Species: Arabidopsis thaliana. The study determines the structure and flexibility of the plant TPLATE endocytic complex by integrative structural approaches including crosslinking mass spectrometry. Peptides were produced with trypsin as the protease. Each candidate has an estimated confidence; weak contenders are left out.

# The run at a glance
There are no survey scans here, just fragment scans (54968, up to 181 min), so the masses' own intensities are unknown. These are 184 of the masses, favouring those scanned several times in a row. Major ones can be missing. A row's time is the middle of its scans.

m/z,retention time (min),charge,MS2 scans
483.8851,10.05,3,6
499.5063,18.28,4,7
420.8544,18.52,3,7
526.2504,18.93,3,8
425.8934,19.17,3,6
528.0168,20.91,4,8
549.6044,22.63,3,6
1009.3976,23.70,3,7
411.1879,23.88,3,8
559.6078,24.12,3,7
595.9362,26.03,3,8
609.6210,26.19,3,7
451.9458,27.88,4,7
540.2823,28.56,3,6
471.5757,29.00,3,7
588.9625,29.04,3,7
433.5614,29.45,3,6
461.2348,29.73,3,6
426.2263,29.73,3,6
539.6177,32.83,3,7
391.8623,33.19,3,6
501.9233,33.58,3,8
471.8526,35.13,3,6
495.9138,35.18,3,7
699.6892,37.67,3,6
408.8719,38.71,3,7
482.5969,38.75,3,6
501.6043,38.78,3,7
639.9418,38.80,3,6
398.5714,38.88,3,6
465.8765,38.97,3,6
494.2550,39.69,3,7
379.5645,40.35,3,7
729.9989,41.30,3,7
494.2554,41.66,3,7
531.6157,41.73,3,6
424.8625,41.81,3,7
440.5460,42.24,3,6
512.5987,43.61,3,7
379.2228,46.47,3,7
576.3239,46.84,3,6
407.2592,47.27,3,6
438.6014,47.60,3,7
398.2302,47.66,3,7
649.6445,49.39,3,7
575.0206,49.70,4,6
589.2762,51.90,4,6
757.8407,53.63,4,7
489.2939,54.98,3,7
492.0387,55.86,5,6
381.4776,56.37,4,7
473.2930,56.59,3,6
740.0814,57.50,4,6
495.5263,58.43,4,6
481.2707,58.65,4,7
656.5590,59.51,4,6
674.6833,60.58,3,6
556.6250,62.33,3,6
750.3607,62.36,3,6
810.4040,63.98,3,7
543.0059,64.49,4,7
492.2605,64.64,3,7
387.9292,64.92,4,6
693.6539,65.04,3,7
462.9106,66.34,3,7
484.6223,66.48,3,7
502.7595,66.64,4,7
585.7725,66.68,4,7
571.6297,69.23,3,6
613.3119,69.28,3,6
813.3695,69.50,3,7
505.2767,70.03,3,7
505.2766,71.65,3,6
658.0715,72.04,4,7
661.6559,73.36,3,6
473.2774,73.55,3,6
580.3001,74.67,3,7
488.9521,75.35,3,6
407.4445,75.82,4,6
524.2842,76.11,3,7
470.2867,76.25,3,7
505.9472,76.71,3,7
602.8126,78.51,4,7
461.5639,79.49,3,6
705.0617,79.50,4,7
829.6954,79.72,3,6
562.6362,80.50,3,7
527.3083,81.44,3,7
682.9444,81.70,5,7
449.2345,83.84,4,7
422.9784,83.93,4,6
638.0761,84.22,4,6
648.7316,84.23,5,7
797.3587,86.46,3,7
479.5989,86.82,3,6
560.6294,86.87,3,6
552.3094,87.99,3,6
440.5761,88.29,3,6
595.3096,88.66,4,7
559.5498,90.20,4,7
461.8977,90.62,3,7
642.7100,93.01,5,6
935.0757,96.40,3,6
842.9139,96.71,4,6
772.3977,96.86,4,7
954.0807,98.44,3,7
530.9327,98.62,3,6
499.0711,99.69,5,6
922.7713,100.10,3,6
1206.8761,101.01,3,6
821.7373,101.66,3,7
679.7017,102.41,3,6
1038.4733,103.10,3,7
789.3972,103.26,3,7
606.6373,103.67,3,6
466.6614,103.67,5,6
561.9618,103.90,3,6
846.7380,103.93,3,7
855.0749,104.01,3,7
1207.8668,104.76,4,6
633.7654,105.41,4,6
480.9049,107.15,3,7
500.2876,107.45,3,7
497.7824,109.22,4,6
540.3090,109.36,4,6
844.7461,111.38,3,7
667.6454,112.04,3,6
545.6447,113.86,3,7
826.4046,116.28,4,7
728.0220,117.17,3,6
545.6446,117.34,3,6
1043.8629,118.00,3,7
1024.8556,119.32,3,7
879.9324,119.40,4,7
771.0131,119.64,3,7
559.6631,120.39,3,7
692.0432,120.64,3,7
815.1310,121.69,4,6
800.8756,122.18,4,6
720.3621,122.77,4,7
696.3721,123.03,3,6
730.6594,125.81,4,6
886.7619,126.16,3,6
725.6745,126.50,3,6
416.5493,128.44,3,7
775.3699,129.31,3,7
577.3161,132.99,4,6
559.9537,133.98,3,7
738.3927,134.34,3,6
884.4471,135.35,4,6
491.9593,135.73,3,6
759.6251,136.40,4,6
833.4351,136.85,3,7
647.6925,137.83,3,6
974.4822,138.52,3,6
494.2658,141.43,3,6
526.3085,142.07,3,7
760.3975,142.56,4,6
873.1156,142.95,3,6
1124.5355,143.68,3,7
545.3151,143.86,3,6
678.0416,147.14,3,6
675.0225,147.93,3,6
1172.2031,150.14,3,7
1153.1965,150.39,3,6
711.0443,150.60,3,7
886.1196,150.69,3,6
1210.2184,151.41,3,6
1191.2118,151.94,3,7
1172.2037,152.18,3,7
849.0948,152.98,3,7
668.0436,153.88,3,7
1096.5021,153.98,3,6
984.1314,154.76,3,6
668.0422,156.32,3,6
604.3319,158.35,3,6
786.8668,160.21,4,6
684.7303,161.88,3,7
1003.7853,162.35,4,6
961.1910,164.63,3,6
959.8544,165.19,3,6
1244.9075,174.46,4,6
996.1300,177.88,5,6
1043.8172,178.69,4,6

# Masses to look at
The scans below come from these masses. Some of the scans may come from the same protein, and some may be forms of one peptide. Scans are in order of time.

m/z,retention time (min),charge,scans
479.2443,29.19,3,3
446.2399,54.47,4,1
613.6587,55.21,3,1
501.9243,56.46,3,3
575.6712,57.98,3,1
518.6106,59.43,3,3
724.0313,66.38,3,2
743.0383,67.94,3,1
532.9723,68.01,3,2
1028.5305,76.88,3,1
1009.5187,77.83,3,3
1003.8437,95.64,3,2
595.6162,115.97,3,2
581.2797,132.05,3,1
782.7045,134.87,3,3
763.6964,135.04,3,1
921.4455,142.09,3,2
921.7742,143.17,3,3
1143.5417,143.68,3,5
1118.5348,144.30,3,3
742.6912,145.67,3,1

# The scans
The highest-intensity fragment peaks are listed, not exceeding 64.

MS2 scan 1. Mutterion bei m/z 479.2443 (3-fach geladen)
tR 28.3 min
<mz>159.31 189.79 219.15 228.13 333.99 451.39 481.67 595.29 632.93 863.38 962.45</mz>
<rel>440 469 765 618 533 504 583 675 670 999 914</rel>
Assigned peaks: 219.15 = a2; 228.13 = int. VQ; 595.29 = y10²⁺; 863.38 = y7; 962.45 = y8
Candidate: VFVQVD(cam)TDRDGK, probability 10% or VFVQVDTD(cam)RDGK, probability 10% or VFVQVDTDRD(cam)GK, probability 10%
The doubt is over which residue is modified.
Source protein: Calcium-binding EF hand family protein (At1g21630, A0A178WKM1), if the peptide is right

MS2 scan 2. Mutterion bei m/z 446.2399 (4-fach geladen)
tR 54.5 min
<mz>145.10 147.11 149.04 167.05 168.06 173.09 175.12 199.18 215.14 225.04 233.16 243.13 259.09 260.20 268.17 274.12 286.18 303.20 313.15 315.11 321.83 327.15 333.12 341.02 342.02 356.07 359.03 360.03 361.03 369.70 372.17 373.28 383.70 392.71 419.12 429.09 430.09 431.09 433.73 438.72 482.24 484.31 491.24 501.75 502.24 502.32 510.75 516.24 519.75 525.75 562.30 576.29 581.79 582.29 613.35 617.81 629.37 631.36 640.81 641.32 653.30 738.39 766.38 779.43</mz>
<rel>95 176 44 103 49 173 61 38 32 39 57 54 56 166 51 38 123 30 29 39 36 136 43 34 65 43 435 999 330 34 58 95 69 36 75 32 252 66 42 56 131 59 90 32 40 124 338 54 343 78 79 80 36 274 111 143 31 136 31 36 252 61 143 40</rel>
Assigned peaks: 147.11 = y1; 260.20 = y2; 327.15 = b5²⁺; 372.17 = int. LEE; 373.28 = y3; 383.70 = b6²⁺; 438.72 = b7-H2O²⁺; 482.24 = b8-H2O²⁺; 484.31 = y4-H2O; 491.24 = b8²⁺; 502.32 = y4; 510.75 = b9-H2O²⁺; 516.24 = b4; 519.75 = b9²⁺; 576.29 = b10²⁺; 613.35 = y5-H2O; 631.36 = y5; 640.81 = b11²⁺; 641.32 = b11²⁺+i; 653.30 = b5; 738.39 = a6; 766.38 = b6
Candidate: ERTEHIQSGLEELIK, probability 99%
Source protein: Calcium-binding EF hand family protein (At1g21630, A0A178WKM1)

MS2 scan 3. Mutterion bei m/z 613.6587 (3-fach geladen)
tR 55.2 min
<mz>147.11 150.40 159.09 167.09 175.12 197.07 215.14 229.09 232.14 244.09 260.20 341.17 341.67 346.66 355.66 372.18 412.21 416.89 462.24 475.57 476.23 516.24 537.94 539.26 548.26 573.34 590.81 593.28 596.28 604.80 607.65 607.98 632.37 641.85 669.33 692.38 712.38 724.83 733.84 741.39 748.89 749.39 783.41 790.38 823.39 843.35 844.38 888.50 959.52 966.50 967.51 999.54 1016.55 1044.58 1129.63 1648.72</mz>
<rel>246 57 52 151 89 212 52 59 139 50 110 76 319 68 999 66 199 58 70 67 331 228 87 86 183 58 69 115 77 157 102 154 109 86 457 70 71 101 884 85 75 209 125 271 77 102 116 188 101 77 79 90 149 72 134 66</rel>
Compared with scan 2, the neutral mass is about 57.02 Da heavier. Recurring here: that scan's b4, y1 and y2. Shifted by that mass, divided by the ion's charge: that scan's b5²⁺ to 355.66, b6 to 823.39, b6²⁺ to 412.21, b9²⁺ to 548.26, b10²⁺ to 604.80.
Assigned peaks: 147.11 = y1; 260.20 = y2; 346.66 = b5-H2O²⁺; 355.66 = b5²⁺; 372.18 = int. LEE; 412.21 = b6²⁺; 476.23 = b7²⁺; 516.24 = b4; 539.26 = b9-H2O²⁺; 548.26 = b9²⁺; 596.28 = b10-NH3²⁺; 604.80 = b10²⁺; 607.65 = precursor-H2O³⁺; 607.98 = precursor-NH3³⁺; 669.33 = b11²⁺; 724.83 = b12-H2O²⁺; 733.84 = b12²⁺; 790.38 = b13²⁺; 823.39 = b6; 888.50 = y8; 999.54 = y9-NH3; 1016.55 = y9; 1129.63 = y10
Candidate: ERTEH(cam)IQSGLEELIK, probability 70%
Source protein: Calcium-binding EF hand family protein (At1g21630, A0A178WKM1), if the peptide is right

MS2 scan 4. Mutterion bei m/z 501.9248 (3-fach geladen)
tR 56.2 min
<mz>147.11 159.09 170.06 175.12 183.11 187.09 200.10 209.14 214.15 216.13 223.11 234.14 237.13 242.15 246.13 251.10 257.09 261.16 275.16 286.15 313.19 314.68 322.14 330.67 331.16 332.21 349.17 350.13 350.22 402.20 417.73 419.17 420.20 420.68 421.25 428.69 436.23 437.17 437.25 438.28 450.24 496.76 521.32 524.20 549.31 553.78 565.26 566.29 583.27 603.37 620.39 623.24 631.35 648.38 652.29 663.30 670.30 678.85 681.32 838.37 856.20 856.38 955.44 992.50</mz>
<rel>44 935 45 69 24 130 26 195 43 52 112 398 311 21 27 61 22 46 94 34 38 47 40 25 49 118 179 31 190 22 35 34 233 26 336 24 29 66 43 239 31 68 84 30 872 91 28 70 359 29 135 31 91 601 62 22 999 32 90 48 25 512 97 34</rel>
Assigned peaks: 147.11 = y1; 159.09 = imm W; 200.10 = int. AQ; 209.14 = a2; 216.13 = y2-H2O; 223.11 = int. SY-CO; 234.14 = y2; 237.13 = b2; 251.10 = int. SY; 275.16 = b5²⁺; 286.15 = int. VW; 313.19 = int. LAQ; 322.14 = int. SYA; 331.16 = y3-H2O; 332.21 = b3-H2O; 349.17 = y3; 350.13 = int. YAD; 350.22 = b3; 402.20 = y4-H2O; 417.73 = b7²⁺; 420.20 = y4; 421.25 = b4; 428.69 = y7²⁺; 437.17 = int. SYAD; 521.32 = a5; 549.31 = b5; 565.26 = y5-H2O; 583.27 = y5; 620.39 = a6; 631.35 = b6-NH3; 648.38 = b6; 652.29 = y6-H2O; 670.30 = y6; 838.37 = y7-H2O; 856.38 = y7; 955.44 = y8
Candidate: HVLAQVWSYADSK, probability 99%
Source protein: Calcium-binding EF hand family protein (At1g21630, A0A178WKM1)

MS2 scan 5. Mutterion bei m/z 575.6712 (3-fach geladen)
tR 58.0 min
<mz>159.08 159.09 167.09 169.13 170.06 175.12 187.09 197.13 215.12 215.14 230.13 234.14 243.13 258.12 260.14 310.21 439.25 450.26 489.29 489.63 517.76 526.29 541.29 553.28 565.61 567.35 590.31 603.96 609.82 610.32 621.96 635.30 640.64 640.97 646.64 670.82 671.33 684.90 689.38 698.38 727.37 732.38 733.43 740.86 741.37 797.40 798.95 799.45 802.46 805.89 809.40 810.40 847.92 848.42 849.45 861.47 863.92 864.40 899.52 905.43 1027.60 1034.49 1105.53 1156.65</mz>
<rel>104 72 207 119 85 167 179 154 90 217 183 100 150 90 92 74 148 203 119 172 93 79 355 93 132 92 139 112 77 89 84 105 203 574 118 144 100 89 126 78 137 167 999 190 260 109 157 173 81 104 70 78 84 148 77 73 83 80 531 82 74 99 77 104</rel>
Assigned peaks: 234.14 = y2; 260.14 = b2; 310.21 = int. PVL; 439.25 = int. PVLE; 450.26 = y8²⁺; 489.29 = y13³⁺; 489.63 = y13³⁺+i; 567.35 = int. PVLEK; 590.31 = y5; 684.90 = y12²⁺; 689.38 = y6; 698.38 = b6; 733.43 = y13²⁺; 798.95 = y14²⁺; 799.45 = y14²⁺+i; 802.46 = y7; 899.52 = y8; 1027.60 = y9; 1156.65 = y10
Candidate: KMPVLEKPLVDQLSK, probability 99%
Source protein: Calcium-binding EF hand family protein (At1g21630, A0A178WKM1)

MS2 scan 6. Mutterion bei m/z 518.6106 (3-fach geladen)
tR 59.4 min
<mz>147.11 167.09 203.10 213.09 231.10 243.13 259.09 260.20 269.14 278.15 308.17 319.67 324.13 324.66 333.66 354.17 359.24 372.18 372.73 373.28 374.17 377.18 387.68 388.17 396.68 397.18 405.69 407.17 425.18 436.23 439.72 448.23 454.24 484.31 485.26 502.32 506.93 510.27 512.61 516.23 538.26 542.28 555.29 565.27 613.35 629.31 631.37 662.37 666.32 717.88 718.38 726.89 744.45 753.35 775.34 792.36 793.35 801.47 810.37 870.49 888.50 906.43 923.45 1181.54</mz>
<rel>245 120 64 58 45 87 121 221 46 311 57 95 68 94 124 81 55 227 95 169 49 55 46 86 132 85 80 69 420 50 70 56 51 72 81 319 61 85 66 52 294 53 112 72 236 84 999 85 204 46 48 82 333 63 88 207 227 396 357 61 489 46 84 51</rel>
Compared with scan 2, this peptide measures about 228.12 Da lighter. Recurring here: scan 2's y1, y2, y3, y4 and y5. Moved by the same mass, divided by the ion's charge: scan 2's b5 to 425.18 (b3 here), b5²⁺ to 213.09 (b3²⁺ here), b6 to 538.26 (b4 here), b8²⁺ to 377.18 (b6²⁺ here), b9²⁺ to 405.69 (b7²⁺ here).
Assigned peaks: 147.11 = y1; 203.10 = a2; 213.09 = b3²⁺; 231.10 = b2; 243.13 = int. LE; 259.09 = int. EE; 260.20 = y2; 308.17 = int. H(cam)I; 324.13 = int. EH(cam); 324.66 = b5-H2O²⁺; 333.66 = b5²⁺; 354.17 = int. LEE-H2O; 372.18 = int. LEE; 372.73 = y6²⁺; 373.28 = y3; 377.18 = b6²⁺; 396.68 = b7-H2O²⁺; 397.18 = a3; 405.69 = b7²⁺; 407.17 = b3-H2O; 425.18 = b3; 436.23 = int. H(cam)IQ; 484.31 = y4-H2O; 485.26 = int. LEEL; 502.32 = y4; 510.27 = a4; 512.61 = precursor-H2O³⁺; 538.26 = b4; 565.27 = int. EH(cam)IQ; 613.35 = y5-H2O; 631.37 = y5; 662.37 = y11²⁺; 666.32 = b5; 717.88 = y12-H2O²⁺; 718.38 = y12-NH3²⁺; 726.89 = y12²⁺; 744.45 = y6; 753.35 = b6; 792.36 = b7-H2O; 793.35 = b7-NH3; 801.47 = y7; 810.37 = b7; 870.49 = y8-H2O; 888.50 = y8; 906.43 = b8-NH3; 923.45 = b8; 1181.54 = b10
Candidate: TEH(cam)IQSGLEELIK, probability 85%
Source protein: Calcium-binding EF hand family protein (At1g21630, A0A178WKM1)

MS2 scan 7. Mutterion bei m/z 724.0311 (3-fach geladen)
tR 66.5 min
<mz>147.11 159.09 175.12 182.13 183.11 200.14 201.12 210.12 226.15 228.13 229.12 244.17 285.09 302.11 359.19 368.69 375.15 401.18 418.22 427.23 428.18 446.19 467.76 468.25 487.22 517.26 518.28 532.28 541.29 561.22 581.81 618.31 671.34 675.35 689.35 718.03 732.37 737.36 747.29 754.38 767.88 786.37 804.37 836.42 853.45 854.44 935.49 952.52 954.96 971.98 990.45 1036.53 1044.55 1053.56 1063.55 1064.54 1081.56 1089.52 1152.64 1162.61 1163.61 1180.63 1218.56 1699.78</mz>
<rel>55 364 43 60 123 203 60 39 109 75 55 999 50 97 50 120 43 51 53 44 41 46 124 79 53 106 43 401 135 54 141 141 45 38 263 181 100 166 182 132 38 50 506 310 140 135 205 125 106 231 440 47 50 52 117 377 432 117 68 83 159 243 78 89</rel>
Assigned peaks: 147.11 = y1; 159.09 = imm W; 200.14 = a2; 201.12 = int. VE-CO; 210.12 = b2-H2O; 226.15 = y2-H2O; 228.13 = b2; 229.12 = int. VE; 244.17 = y2; 302.11 = int. WD; 359.19 = y3; 368.69 = b7-H2O²⁺; 375.15 = int. DATS; 401.18 = int. VWD; 418.22 = b8-H2O²⁺; 427.23 = b8²⁺; 467.76 = b9-H2O²⁺; 468.25 = b9-NH3²⁺; 487.22 = y9-NH3²⁺; 517.26 = y5; 532.28 = b10-H2O²⁺; 541.29 = b10²⁺; 581.81 = b11-H2O²⁺; 618.31 = y6; 675.35 = b12-NH3²⁺; 689.35 = y7; 718.03 = precursor-H2O³⁺; 732.37 = b13-H2O²⁺; 737.36 = b7-NH3; 754.38 = b7; 767.88 = b14-H2O²⁺; 804.37 = y8; 836.42 = b8-NH3; 853.45 = b8; 935.49 = b9-NH3; 952.52 = b9; 954.96 = b18-H2O²⁺; 971.98 = y18²⁺; 990.45 = y9; 1063.55 = b10-H2O; 1064.54 = b10-NH3; 1081.56 = b10; 1089.52 = y10; 1152.64 = a11; 1162.61 = b11-H2O; 1163.61 = b11-NH3; 1180.63 = b11; 1218.56 = y11
Candidate: QVSARPDVVEVWDATSADPK, probability 99%
Source protein: Spliceosome associated protein-like (F17L22.120, Q9SVT1)

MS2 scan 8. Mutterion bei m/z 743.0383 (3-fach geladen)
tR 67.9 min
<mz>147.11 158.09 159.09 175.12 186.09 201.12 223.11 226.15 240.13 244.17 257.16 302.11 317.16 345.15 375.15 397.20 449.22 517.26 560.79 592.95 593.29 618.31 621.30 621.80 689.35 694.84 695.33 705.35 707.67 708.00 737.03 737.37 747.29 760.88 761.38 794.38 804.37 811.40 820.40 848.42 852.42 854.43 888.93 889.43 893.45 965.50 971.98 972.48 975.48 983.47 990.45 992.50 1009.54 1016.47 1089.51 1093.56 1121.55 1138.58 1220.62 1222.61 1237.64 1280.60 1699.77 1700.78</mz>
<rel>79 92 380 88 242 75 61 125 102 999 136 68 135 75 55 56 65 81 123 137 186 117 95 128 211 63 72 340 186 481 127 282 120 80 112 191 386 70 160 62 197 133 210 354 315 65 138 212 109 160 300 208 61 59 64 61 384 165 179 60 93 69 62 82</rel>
Compared with scan 7, the neutral mass is about 57.02 Da heavier. Recurring here: that scan's y2, y5, y6, y7, y8, y9, y10 and y18²⁺. Shifted by that mass: that scan's b7 to 811.40, b9 to 1009.54, b10 to 1138.58, b11 to 1237.64.
Assigned peaks: 147.11 = y1; 158.09 = a1; 159.09 = imm W; 186.09 = b1; 226.15 = y2-H2O; 244.17 = y2; 257.16 = a2; 302.11 = int. WD; 375.15 = int. DATS; 397.20 = b7-H2O²⁺; 517.26 = y5; 560.79 = b10-H2O²⁺; 618.31 = y6; 689.35 = y7; 737.03 = precursor-H2O³⁺; 737.37 = precursor-NH3³⁺; 760.88 = b13-H2O²⁺; 761.38 = b13-H2O²⁺+i; 794.38 = b7-NH3; 804.37 = y8; 811.40 = b7; 893.45 = b8-NH3; 971.98 = y18²⁺; 972.48 = y18²⁺+i; 983.47 = b18-H2O²⁺; 990.45 = y9; 1009.54 = b9; 1089.51 = y10; 1121.55 = b10-NH3; 1138.58 = b10; 1220.62 = b11-NH3; 1237.64 = b11
Candidate: (cam)-QVSARPDVVEVWDATSADPK, probability 60%
Source protein: Spliceosome associated protein-like (F17L22.120, Q9SVT1), if the peptide is right

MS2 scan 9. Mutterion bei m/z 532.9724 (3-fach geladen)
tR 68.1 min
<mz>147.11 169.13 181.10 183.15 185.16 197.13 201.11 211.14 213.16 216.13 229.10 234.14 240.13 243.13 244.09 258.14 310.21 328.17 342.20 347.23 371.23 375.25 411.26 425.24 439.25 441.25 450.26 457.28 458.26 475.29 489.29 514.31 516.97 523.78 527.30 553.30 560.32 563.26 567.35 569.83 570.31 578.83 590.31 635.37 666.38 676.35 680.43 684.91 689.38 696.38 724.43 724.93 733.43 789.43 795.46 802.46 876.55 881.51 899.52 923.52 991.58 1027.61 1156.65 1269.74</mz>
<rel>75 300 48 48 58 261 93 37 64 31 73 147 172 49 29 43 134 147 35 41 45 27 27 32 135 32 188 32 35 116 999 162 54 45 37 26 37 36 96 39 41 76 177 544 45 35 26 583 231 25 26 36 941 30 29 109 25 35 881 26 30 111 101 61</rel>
Against scan 5, the neutral mass is about 128.10 Da lighter. The peaks in common include that scan's y7, y8, y8²⁺, y9, y10, y12²⁺, y13²⁺ and y13³⁺.
Assigned peaks: 147.11 = y1; 169.13 = int. PV-CO; 183.15 = int. PL-CO; 185.16 = int. VL-CO; 197.13 = int. PV; 201.11 = a2; 211.14 = int. PL; 213.16 = int. VL; 216.13 = y2-H2O; 229.10 = b2; 234.14 = y2; 240.13 = int. EK-H2O; 243.13 = int. LE; 244.09 = int. DQ; 258.14 = int. EK; 310.21 = int. PVL; 328.17 = b3; 342.20 = int. VLE; 347.23 = y3; 371.23 = int. LEK; 425.24 = int. PLVD; 439.25 = int. PVLE; 441.25 = b4; 450.26 = y8²⁺; 457.28 = y4-H2O; 458.26 = y4-NH3; 475.29 = y4; 489.29 = y13³⁺; 514.31 = y9²⁺; 527.30 = precursor-NH3³⁺; 553.30 = b10-NH3²⁺; 567.35 = int. PVLEK; 569.83 = y10-H2O²⁺; 578.83 = y10²⁺; 590.31 = y5; 635.37 = y11²⁺; 666.38 = int. PLVDQL; 684.91 = y12²⁺; 689.38 = y6; 724.43 = y13-H2O²⁺; 724.93 = y13-NH3²⁺; 733.43 = y13²⁺; 802.46 = y7; 881.51 = y8-H2O; 899.52 = y8; 1027.61 = y9; 1156.65 = y10; 1269.74 = y11
Candidate: MPVLEKPLVDQLSK, probability 99%
Source protein: Calcium-binding EF hand family protein (At1g21630, A0A178WKM1)

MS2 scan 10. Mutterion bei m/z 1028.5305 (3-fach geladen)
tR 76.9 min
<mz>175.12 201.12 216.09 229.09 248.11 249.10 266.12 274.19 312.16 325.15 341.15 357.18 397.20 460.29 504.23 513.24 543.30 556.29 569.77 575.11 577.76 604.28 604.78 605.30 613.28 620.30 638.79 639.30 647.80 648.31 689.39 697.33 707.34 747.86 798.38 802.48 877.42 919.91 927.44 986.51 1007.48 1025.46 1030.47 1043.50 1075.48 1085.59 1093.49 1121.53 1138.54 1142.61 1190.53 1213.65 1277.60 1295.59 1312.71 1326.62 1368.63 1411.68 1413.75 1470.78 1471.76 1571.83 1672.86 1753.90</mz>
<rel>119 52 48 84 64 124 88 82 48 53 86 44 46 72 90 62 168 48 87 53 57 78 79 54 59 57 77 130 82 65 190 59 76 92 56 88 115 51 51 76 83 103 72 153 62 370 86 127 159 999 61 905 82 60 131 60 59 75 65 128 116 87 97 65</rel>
Assigned peaks: 175.12 = y1; 201.12 = int. IS; 216.09 = int. QS; 248.11 = b2-H2O; 249.10 = b2-NH3; 266.12 = b2; 274.19 = y2; 341.15 = int. GPE(cam); 397.20 = int. PE(cam)I; 460.29 = y4; 504.23 = b5-NH3; 513.24 = b11²⁺; 543.30 = y9²⁺; 569.77 = b12²⁺; 604.28 = b13-H2O²⁺; 604.78 = b13-NH3²⁺; 613.28 = b13²⁺; 647.80 = b14-H2O²⁺; 689.39 = y6; 697.33 = b15-H2O²⁺; 747.86 = b16-H2O²⁺; 798.38 = b17-H2O²⁺; 802.48 = y7; 877.42 = b19-H2O²⁺; 927.44 = b20-NH3²⁺; 1025.46 = b11; 1085.59 = y9; 1121.53 = b12-NH3; 1138.54 = b12; 1142.61 = y10; 1213.65 = y11; 1295.59 = b14-NH3; 1312.71 = y12; 1411.68 = b15; 1413.75 = y13; 1470.78 = y14; 1571.83 = y15; 1672.86 = y16
Candidate: QHPTGSASTTGISSVTTGTVAGPE(cam)ITQSVVR, probability 75%
Source protein: Calcium-binding EF hand family protein (At1g21630, A0A178WKM1), if the peptide is right

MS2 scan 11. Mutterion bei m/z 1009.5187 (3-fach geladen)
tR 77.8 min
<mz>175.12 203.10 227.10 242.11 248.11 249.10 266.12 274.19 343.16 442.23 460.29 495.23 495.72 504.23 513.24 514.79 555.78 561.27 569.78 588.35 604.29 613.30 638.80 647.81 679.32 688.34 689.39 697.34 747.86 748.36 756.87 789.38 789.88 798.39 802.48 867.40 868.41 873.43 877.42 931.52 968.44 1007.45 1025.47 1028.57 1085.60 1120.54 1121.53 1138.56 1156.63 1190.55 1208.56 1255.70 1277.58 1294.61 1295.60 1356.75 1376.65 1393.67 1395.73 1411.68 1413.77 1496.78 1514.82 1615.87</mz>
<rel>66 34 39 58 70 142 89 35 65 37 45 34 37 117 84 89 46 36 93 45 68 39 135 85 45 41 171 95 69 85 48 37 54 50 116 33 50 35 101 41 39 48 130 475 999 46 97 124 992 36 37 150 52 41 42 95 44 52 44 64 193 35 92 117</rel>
Assigned peaks: 175.12 = y1; 203.10 = int. TT; 227.10 = int. PE; 248.11 = b2-H2O; 249.10 = b2-NH3; 266.12 = b2; 274.19 = y2; 343.16 = int. PTGS; 460.29 = y4; 513.24 = b11²⁺; 514.79 = y9²⁺; 561.27 = b12-NH3²⁺; 569.78 = b12²⁺; 588.35 = y5; 604.29 = b13-H2O²⁺; 613.30 = b13²⁺; 647.81 = b14-H2O²⁺; 679.32 = b7; 689.39 = y6; 697.34 = b15-H2O²⁺; 747.86 = b16-H2O²⁺; 748.36 = b16-NH3²⁺; 756.87 = b16²⁺; 798.39 = b17-H2O²⁺; 802.48 = y7; 867.40 = b9; 877.42 = b19-H2O²⁺; 931.52 = y8; 968.44 = b10; 1007.45 = b11-H2O; 1025.47 = b11; 1028.57 = y9; 1085.60 = y10; 1120.54 = b12-H2O; 1121.53 = b12-NH3; 1138.56 = b12; 1156.63 = y11; 1208.56 = b13-NH3; 1255.70 = y12; 1294.61 = b14-H2O; 1295.60 = b14-NH3; 1356.75 = y13; 1393.67 = b15-H2O; 1411.68 = b15; 1413.77 = y14; 1514.82 = y15; 1615.87 = y16
Candidate: QHPTGSASTTGISSVTTGTVAGPEITQSVVR, probability 99%
Source protein: Calcium-binding EF hand family protein (At1g21630, A0A178WKM1)

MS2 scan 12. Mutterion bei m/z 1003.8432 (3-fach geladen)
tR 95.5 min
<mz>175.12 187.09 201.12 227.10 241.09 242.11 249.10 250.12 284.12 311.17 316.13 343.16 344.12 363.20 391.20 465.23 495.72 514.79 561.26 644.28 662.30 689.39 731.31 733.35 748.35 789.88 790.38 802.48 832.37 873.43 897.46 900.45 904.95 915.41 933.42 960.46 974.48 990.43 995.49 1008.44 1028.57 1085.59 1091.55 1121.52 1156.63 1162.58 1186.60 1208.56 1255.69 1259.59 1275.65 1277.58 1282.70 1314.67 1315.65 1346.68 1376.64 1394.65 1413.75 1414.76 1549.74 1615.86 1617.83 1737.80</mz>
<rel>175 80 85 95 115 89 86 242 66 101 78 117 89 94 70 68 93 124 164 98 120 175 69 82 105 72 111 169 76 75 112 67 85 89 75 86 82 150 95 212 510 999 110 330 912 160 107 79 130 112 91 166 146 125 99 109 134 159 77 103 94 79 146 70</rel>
Compared with scan 11, this peptide measures about 17.03 Da lighter. Recurring here: scan 11's y6, y7, y9, y9²⁺, y10, y11, y12 and y16. Shifted by that mass, divided by the ion's charge: that scan's b2 to 249.10, b11 to 1008.44, b12 to 1121.52, b12²⁺ to 561.26, b15 to 1394.65.
Assigned peaks: 175.12 = y1; 201.12 = int. IS; 227.10 = int. PE; 249.10 = b2; 284.12 = int. GPE; 495.72 = b11-H2O²⁺; 514.79 = y9²⁺; 561.26 = b12²⁺; 644.28 = b7-H2O; 689.39 = y6; 731.31 = b8-H2O; 748.35 = b16²⁺; 789.88 = b17-H2O²⁺; 790.38 = b17-H2O²⁺+i; 802.48 = y7; 832.37 = b9-H2O; 990.43 = b11-H2O; 1008.44 = b11; 1028.57 = y9; 1085.59 = y10; 1121.52 = b12; 1156.63 = y11; 1208.56 = b13; 1255.69 = y12; 1277.58 = b14-H2O; 1376.64 = b15-H2O; 1394.65 = b15; 1615.86 = y16; 1737.80 = b19-NH3
Candidate: (pyro)-QHPTGSASTTGISSVTTGTVAGPEITQSVVR, probability 99%
Source protein: Calcium-binding EF hand family protein (At1g21630, A0A178WKM1)

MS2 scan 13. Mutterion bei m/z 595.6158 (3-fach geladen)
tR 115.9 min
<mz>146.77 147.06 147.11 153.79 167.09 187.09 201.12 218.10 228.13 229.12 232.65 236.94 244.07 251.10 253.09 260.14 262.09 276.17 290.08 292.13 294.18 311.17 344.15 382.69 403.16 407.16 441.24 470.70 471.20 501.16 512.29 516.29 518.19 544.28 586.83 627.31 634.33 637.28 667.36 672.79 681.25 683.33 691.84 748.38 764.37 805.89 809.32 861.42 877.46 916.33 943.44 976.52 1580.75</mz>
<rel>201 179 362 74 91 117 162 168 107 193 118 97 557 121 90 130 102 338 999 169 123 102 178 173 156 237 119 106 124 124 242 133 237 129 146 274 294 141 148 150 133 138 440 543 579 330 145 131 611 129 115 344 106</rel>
Assigned peaks: 147.06 = a1; 147.11 = y1; 201.12 = int. DI-CO; 228.13 = int. QV; 229.12 = int. DI; 253.09 = int. HD; 262.09 = a2; 290.08 = b2; 292.13 = int. YQ; 294.18 = y2; 344.15 = int. DID; 382.69 = y6²⁺; 403.16 = b3; 407.16 = int. DYQ; 441.24 = y3; 471.20 = int. HDAF; 512.29 = y4; 518.19 = b4; 544.28 = y9-NH3²⁺; 627.31 = y5; 634.33 = y10²⁺; 637.28 = b10²⁺; 672.79 = b11²⁺; 681.25 = b5; 683.33 = y11-NH3²⁺; 691.84 = y11²⁺; 748.38 = y12²⁺; 764.37 = y6; 805.89 = y13²⁺; 809.32 = b6; 877.46 = y7; 976.52 = y8
Candidate: (carb)-MDIDYQVLHDAFFK, probability 85%
Source protein: Spliceosome associated protein-like (F17L22.120, Q9SVT1)

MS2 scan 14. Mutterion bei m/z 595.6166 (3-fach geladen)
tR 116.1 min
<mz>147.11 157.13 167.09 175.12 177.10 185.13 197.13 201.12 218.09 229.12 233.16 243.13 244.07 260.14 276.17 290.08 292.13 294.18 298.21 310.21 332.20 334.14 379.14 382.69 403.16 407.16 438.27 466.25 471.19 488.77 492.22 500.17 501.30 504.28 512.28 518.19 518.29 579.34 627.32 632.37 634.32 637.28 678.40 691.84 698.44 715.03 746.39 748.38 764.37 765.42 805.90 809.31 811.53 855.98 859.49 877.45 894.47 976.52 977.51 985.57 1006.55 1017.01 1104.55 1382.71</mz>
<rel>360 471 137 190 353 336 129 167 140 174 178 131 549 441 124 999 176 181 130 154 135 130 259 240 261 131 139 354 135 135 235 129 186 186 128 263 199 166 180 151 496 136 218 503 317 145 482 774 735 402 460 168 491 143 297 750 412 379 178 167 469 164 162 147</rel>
Same precursor as scan 13 and at about the same time. Shared peaks include that scan's y6, y6²⁺, y7, y8, y10²⁺, y11²⁺, y12²⁺ and y13²⁺.
Assigned peaks: 147.11 = y1; 201.12 = int. DI-CO; 229.12 = int. DI; 290.08 = b2; 292.13 = int. YQ; 294.18 = y2; 334.14 = int. DAF; 382.69 = y6²⁺; 403.16 = b3; 407.16 = int. DYQ; 488.77 = y8²⁺; 504.28 = int. YQVL; 512.28 = y4; 518.19 = b4; 627.32 = y5; 634.32 = y10²⁺; 637.28 = b10²⁺; 691.84 = y11²⁺; 748.38 = y12²⁺; 764.37 = y6; 805.90 = y13²⁺; 809.31 = b6; 877.45 = y7; 976.52 = y8
Candidate: (carb)-MDIDYQVLHDAFFK, probability 85%
Source protein: Spliceosome associated protein-like (F17L22.120, Q9SVT1)

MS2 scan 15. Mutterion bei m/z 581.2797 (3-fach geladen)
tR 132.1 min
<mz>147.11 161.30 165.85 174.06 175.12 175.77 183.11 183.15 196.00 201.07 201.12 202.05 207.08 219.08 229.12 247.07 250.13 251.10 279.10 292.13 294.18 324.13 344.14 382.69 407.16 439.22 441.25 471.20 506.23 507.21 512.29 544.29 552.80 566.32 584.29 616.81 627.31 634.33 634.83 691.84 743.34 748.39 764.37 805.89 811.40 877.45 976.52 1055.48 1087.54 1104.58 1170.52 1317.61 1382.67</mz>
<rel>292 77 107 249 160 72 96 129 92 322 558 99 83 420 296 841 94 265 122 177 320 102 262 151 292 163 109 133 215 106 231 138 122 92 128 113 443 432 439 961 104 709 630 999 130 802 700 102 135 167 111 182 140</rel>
Relative to scan 13, the neutral mass is about 43.01 Da lighter. Shared peaks include scan 13's y6, y6²⁺, y7, y8, y10²⁺, y11²⁺, y12²⁺ and y13²⁺. Shifted by that mass: scan 13's b2 to 247.07.
Assigned peaks: 147.11 = y1; 201.12 = int. DI-CO; 219.08 = a2; 229.12 = int. DI; 247.07 = b2; 251.10 = int. DY-CO; 279.10 = int. DY; 292.13 = int. YQ; 294.18 = y2; 324.13 = int. HDA; 344.14 = int. DID; 382.69 = y6²⁺; 407.16 = int. DYQ; 441.25 = y3; 471.20 = int. HDAF; 512.29 = y4; 544.29 = y9-NH3²⁺; 552.80 = y9²⁺; 627.31 = y5; 634.33 = y10²⁺; 634.83 = y10²⁺+i; 691.84 = y11²⁺; 748.39 = y12²⁺; 764.37 = y6; 805.89 = y13²⁺; 877.45 = y7; 976.52 = y8; 1104.58 = y9; 1382.67 = y11
Candidate: MDIDYQVLHDAFFK, probability 99%
Source protein: Spliceosome associated protein-like (F17L22.120, Q9SVT1)

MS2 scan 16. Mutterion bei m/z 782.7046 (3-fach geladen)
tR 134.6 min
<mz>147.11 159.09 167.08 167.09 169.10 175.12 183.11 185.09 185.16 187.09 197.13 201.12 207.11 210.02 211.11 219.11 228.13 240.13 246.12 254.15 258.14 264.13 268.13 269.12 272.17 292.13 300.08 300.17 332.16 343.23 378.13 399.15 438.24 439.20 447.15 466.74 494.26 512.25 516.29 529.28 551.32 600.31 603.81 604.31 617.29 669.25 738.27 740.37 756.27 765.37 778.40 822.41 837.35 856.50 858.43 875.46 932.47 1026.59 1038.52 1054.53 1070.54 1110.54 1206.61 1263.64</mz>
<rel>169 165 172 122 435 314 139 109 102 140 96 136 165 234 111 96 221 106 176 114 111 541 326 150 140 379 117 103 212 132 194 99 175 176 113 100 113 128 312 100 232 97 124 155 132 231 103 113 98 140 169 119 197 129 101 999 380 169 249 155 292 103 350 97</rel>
Assigned peaks: 147.11 = y1; 258.14 = y2-H2O; 264.13 = a2; 269.12 = int. PGN; 292.13 = b2; 332.16 = int. PAY; 378.13 = int. FDD; 438.24 = y8²⁺; 439.20 = b3; 494.26 = y4; 529.28 = int. PGNLF; 603.81 = y11²⁺; 604.31 = y11²⁺+i; 617.29 = int. PSTPAY; 669.25 = b5; 738.27 = b6-H2O; 756.27 = b6; 778.40 = y7; 837.35 = b7-H2O; 858.43 = y8-NH3; 875.46 = y8; 1038.52 = y9; 1206.61 = y11
Candidate: (cam)-SFFDDSVPSTPAYPGNLFAEK, probability 70%
Source protein: Calcium-binding EF hand family protein (At1g21630, A0A178WKM1), if the peptide is right

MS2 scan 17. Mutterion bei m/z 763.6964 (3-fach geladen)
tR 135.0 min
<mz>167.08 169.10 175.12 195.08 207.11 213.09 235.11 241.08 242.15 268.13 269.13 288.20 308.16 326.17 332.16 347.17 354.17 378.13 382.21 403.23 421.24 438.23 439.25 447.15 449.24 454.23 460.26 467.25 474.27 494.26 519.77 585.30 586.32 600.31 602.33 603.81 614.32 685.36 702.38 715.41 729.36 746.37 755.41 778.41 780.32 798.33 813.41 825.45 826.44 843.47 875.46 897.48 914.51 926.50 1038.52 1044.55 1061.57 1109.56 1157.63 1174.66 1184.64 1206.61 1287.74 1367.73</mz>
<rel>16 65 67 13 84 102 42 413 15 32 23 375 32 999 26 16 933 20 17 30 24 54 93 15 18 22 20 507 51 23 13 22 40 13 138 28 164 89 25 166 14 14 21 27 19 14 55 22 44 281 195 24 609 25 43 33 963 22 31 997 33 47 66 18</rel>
Assigned peaks: 207.11 = a2; 235.11 = b2; 438.23 = y8²⁺; 494.26 = y4; 519.77 = y9²⁺; 603.81 = y11²⁺; 746.37 = y14²⁺; 778.41 = y7; 780.32 = b7-H2O; 798.33 = b7; 875.46 = y8; 1038.52 = y9; 1109.56 = y10; 1206.61 = y11
Candidate: SFFDDSVPSTPAYPGNLFAEK, probability 90%
Source protein: Calcium-binding EF hand family protein (At1g21630, A0A178WKM1)

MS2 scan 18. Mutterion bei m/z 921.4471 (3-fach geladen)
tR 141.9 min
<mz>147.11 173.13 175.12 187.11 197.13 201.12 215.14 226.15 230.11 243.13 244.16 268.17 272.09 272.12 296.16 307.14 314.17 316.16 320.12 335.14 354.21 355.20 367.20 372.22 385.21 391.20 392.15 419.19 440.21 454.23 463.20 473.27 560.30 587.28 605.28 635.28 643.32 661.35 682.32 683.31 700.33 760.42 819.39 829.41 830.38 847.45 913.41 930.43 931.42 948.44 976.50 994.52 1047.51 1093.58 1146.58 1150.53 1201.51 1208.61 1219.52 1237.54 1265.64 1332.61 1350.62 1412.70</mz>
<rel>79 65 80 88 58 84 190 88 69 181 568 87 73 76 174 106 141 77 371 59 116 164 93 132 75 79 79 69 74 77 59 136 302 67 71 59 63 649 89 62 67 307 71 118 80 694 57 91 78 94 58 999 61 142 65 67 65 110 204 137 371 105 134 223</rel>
Assigned peaks: 147.11 = y1; 173.13 = int. SL-CO; 187.11 = int. SV; 201.12 = int. SL; 215.14 = a2; 226.15 = y2-H2O; 230.11 = int. TQ; 243.13 = b2; 244.16 = y2; 272.12 = int. GDV; 296.16 = b3-H2O; 314.17 = b3; 320.12 = int. FGD; 354.21 = y3-H2O; 355.20 = y3-NH3; 367.20 = b4-H2O; 372.22 = y3; 385.21 = b4; 419.19 = int. FGDV; 454.23 = b5-H2O; 473.27 = y4; 560.30 = y5; 661.35 = y6; 682.32 = b8-H2O; 683.31 = b8-NH3; 700.33 = b8; 760.42 = y7; 847.45 = y8; 930.43 = b10-H2O; 931.42 = b10-NH3; 948.44 = b10; 976.50 = y9-H2O; 994.52 = y9; 1093.58 = y10; 1208.61 = y11; 1219.52 = b13-H2O; 1237.54 = b13; 1265.64 = y12; 1332.61 = b14-H2O; 1350.62 = b14; 1412.70 = y13
Candidate: ELAASGNGFTSDSLFGDVFSVTSTQPK, probability 99%
Source protein: Calcium-binding EF hand family protein (At1g21630, A0A178WKM1)

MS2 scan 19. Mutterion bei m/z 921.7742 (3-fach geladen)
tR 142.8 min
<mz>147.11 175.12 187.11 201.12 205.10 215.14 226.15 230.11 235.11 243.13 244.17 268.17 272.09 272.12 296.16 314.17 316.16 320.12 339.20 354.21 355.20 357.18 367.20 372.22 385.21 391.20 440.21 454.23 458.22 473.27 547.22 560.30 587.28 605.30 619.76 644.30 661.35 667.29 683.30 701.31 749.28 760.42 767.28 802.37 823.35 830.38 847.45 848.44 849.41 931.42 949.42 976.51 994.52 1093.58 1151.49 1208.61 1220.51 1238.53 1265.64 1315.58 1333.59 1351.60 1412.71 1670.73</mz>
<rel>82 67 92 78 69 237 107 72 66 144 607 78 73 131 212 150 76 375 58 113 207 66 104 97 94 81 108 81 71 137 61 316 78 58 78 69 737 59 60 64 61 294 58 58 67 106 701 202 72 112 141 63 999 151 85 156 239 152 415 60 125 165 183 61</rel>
Relative to scan 18, this peptide measures about 0.98 Da heavier. The peaks in common include that scan's y6, y7, y8, y9, y10, y11, y12 and y13. Shifted by that mass: scan 18's b8 to 701.31, b10 to 949.42, b13 to 1238.53, b14 to 1351.60.
Assigned peaks: 147.11 = y1; 187.11 = int. SV; 201.12 = int. SL; 205.10 = int. GF; 215.14 = a2; 226.15 = y2-H2O; 230.11 = int. TQ; 235.11 = int. FS; 243.13 = b2; 244.17 = y2; 272.12 = int. GDV; 296.16 = b3-H2O; 314.17 = b3; 320.12 = int. N(deam)GF; 354.21 = y3-H2O; 355.20 = y3-NH3; 367.20 = b4-H2O; 372.22 = y3; 385.21 = b4; 454.23 = b5-H2O; 473.27 = y4; 560.30 = y5; 661.35 = y6; 683.30 = b8-H2O; 701.31 = b8; 760.42 = y7; 847.45 = y8; 931.42 = b10-H2O; 949.42 = b10; 976.51 = y9-H2O; 994.52 = y9; 1093.58 = y10; 1151.49 = b12; 1208.61 = y11; 1220.51 = b13-H2O; 1238.53 = b13; 1265.64 = y12; 1333.59 = b14-H2O; 1351.60 = b14; 1412.71 = y13; 1670.73 = b17
Candidate: ELAASGN(deam)GFTSDSLFGDVFSVTSTQPK, probability 95%
Source protein: Calcium-binding EF hand family protein (At1g21630, A0A178WKM1)

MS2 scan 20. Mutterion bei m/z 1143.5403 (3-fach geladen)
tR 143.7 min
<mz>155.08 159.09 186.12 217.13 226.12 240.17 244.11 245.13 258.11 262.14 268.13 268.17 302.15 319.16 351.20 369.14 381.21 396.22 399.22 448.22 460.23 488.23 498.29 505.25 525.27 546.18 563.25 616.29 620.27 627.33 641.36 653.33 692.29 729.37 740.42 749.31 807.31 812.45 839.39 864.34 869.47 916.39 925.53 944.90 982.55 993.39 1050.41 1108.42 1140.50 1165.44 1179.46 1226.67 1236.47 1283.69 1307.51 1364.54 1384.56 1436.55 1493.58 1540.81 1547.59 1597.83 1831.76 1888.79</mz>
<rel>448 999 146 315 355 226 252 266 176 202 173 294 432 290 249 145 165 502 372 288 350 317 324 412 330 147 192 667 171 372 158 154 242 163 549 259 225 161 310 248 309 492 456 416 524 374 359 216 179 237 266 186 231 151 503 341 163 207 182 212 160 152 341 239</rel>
Assigned peaks: nothing assigned
Candidate: not identified

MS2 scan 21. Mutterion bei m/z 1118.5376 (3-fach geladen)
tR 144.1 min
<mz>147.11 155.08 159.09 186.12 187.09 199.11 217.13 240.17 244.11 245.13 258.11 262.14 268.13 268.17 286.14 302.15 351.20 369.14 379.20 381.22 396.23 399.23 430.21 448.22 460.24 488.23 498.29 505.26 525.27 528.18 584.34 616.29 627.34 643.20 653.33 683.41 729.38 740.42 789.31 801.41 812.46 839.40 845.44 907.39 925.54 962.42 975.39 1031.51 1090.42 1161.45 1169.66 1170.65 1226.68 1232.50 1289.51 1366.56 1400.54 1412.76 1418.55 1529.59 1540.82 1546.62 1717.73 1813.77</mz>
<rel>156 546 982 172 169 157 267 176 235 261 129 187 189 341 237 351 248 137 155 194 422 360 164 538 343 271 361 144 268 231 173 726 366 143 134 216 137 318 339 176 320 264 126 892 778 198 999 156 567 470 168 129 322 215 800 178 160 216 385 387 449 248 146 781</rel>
Assigned peaks: 147.11 = y1; 155.08 = int. PG; 159.09 = imm W; 186.12 = b2; 199.11 = int. PT; 217.13 = int. PF-CO; 244.11 = int. GW; 245.13 = int. PF; 258.11 = int. QE; 262.14 = y2; 268.13 = int. PTS-H2O; 268.17 = int. PGI; 286.14 = int. PTS; 302.15 = int. PFG; 396.23 = int. QPGI; 399.23 = int. PTSL; 430.21 = y3-H2O; 448.22 = y3; 488.23 = int. PFGW; 498.29 = int. PTSLV; 525.27 = int. PGIQE; 528.18 = int. WDED(-h2o); 584.34 = b6; 616.29 = int. PFGWQ; 627.34 = int. PTSLVE; 683.41 = b7; 789.31 = y6; 812.46 = b8; 907.39 = y16²⁺; 925.54 = b9; 962.42 = y17-H2O²⁺; 975.39 = y7; 1090.42 = y8; 1161.45 = y9; 1169.66 = b11; 1226.68 = b12; 1232.50 = y10; 1289.51 = y11; 1400.54 = y12-H2O; 1412.76 = b13; 1418.55 = y12; 1529.59 = y13-NH3; 1540.82 = b14; 1546.62 = y13; 1813.77 = y16
Candidate: GKPTSLVELPFGWQPGIQEGAADWDED(-h2o)WDK, probability 35% or GKPTSLVELPFGWQPGIQEGAADWD(-h2o)EDWDK, probability 35% or GKPTSLVELPFGWQPGIQEGAADWDE(-h2o)DWDK, probability 20%
The doubt is over which residue is modified.
Source protein: Calcium-binding EF hand family protein (At1g21630, A0A178WKM1)

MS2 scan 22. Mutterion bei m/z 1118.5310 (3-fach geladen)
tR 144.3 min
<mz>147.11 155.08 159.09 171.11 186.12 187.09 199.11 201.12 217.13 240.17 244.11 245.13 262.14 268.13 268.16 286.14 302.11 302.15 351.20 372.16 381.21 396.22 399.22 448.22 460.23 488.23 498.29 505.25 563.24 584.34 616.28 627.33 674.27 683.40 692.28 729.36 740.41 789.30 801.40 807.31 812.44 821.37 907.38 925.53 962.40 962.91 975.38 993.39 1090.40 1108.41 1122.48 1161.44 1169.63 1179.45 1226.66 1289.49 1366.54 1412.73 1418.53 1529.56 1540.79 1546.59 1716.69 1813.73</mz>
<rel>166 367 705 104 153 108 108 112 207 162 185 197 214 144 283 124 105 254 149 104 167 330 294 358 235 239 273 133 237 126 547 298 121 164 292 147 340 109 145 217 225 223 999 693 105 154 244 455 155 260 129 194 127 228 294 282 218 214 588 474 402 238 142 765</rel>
Assigned peaks: nothing assigned
Candidate: unassigned

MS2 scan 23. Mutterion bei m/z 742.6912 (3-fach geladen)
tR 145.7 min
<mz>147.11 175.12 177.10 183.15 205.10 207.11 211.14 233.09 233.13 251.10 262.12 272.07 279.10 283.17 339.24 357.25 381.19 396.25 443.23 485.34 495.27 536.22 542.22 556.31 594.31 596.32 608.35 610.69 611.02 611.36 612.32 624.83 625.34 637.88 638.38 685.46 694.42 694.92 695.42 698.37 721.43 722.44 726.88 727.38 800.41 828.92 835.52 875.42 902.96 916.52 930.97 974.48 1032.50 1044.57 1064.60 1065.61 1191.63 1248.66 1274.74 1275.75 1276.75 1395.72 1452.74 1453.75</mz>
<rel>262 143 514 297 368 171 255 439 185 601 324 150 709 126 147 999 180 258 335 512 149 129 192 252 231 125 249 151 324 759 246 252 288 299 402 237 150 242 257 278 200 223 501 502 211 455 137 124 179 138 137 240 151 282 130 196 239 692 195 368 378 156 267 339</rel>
Assigned peaks: 147.11 = y1; 251.10 = a2; 262.12 = int. GFG; 279.10 = b2; 339.24 = y3-H2O; 357.25 = y3; 485.34 = y4; 596.32 = y10²⁺; 624.83 = y11²⁺; 625.34 = y11²⁺+i; 685.46 = y6; 698.37 = y12²⁺; 726.88 = y13²⁺; 727.38 = y13²⁺+i; 800.41 = y14²⁺; 828.92 = y15²⁺; 930.97 = y17²⁺; 974.48 = y18²⁺; 1044.57 = y9; 1191.63 = y10; 1248.66 = y11; 1395.72 = y12; 1452.74 = y13; 1453.75 = y13+i
Candidate: YDSGFGFGFGFD(-h2o)DFSIKPIK, probability 45% or YDSGFGFGFGFDD(-h2o)FSIKPIK, probability 45%
The doubt is over which residue is modified.
Source protein: Calcium-binding EF hand family protein (At1g21630, A0A178WKM1)

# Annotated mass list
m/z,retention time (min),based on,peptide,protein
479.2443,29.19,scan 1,VFVQVD(cam)TDRDGK (only a guess),"Calcium-binding EF hand family protein (A0A178WKM1), if the peptide is right"
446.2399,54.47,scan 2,ERTEHIQSGLEELIK,Calcium-binding EF hand family protein (A0A178WKM1)
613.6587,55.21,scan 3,ERTEH(cam)IQSGLEELIK (uncertain),"Calcium-binding EF hand family protein (A0A178WKM1), if the peptide is right"
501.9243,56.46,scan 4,HVLAQVWSYADSK,Calcium-binding EF hand family protein (A0A178WKM1)
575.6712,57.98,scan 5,KMPVLEKPLVDQLSK,Calcium-binding EF hand family protein (A0A178WKM1)
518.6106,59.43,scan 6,TEH(cam)IQSGLEELIK,Calcium-binding EF hand family protein (A0A178WKM1)
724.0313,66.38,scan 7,QVSARPDVVEVWDATSADPK,F17L22.120
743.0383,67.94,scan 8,(cam)-QVSARPDVVEVWDATSADPK (uncertain),"F17L22.120, if the peptide is right"
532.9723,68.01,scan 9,MPVLEKPLVDQLSK,Calcium-binding EF hand family protein (A0A178WKM1)
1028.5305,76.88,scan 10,QHPTGSASTTGISSVTTGTVAGPE(cam)ITQSVVR (uncertain),"Calcium-binding EF hand family protein (A0A178WKM1), if the peptide is right"
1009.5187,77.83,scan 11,QHPTGSASTTGISSVTTGTVAGPEITQSVVR,Calcium-binding EF hand family protein (A0A178WKM1)
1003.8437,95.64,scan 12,(pyro)-QHPTGSASTTGISSVTTGTVAGPEITQSVVR,Calcium-binding EF hand family protein (A0A178WKM1)
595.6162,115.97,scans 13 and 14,(carb)-MDIDYQVLHDAFFK,F17L22.120
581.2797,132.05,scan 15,MDIDYQVLHDAFFK,F17L22.120
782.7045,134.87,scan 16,(cam)-SFFDDSVPSTPAYPGNLFAEK (uncertain),"Calcium-binding EF hand family protein (A0A178WKM1), if the peptide is right"
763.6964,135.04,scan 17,SFFDDSVPSTPAYPGNLFAEK,Calcium-binding EF hand family protein (A0A178WKM1)
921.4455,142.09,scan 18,ELAASGNGFTSDSLFGDVFSVTSTQPK,Calcium-binding EF hand family protein (A0A178WKM1)
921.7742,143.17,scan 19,ELAASGN(deam)GFTSDSLFGDVFSVTSTQPK,Calcium-binding EF hand family protein (A0A178WKM1)
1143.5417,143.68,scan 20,unlabelled,-
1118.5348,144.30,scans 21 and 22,GKPTSLVELPFGWQPGIQEGAADWDED(-h2o)WDK (site uncertain),Calcium-binding EF hand family protein (A0A178WKM1)
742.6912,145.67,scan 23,YDSGFGFGFGFD(-h2o)DFSIKPIK (site uncertain),Calcium-binding EF hand family protein (A0A178WKM1)

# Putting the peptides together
- Scans 2, 4, 5, 6, 9, 11, 12, 17, 18, 19, 21 and 23: 10 peptides of Calcium-binding EF hand family protein (At1g21630, A0A178WKM1). These scans cover residues 45-57, 284-341, 574-588, 714-728, 741-770, 919-938 and 997-1017 of its 1218 residues. Scans 1, 3, 10 and 16 may belong here too.
- Scans 7, 13, 14 and 15: 2 peptides of Spliceosome associated protein-like (F17L22.120, Q9SVT1). These scans cover residues 166-185 and 343-356 of its 700 residues. Scan 8 may belong here too.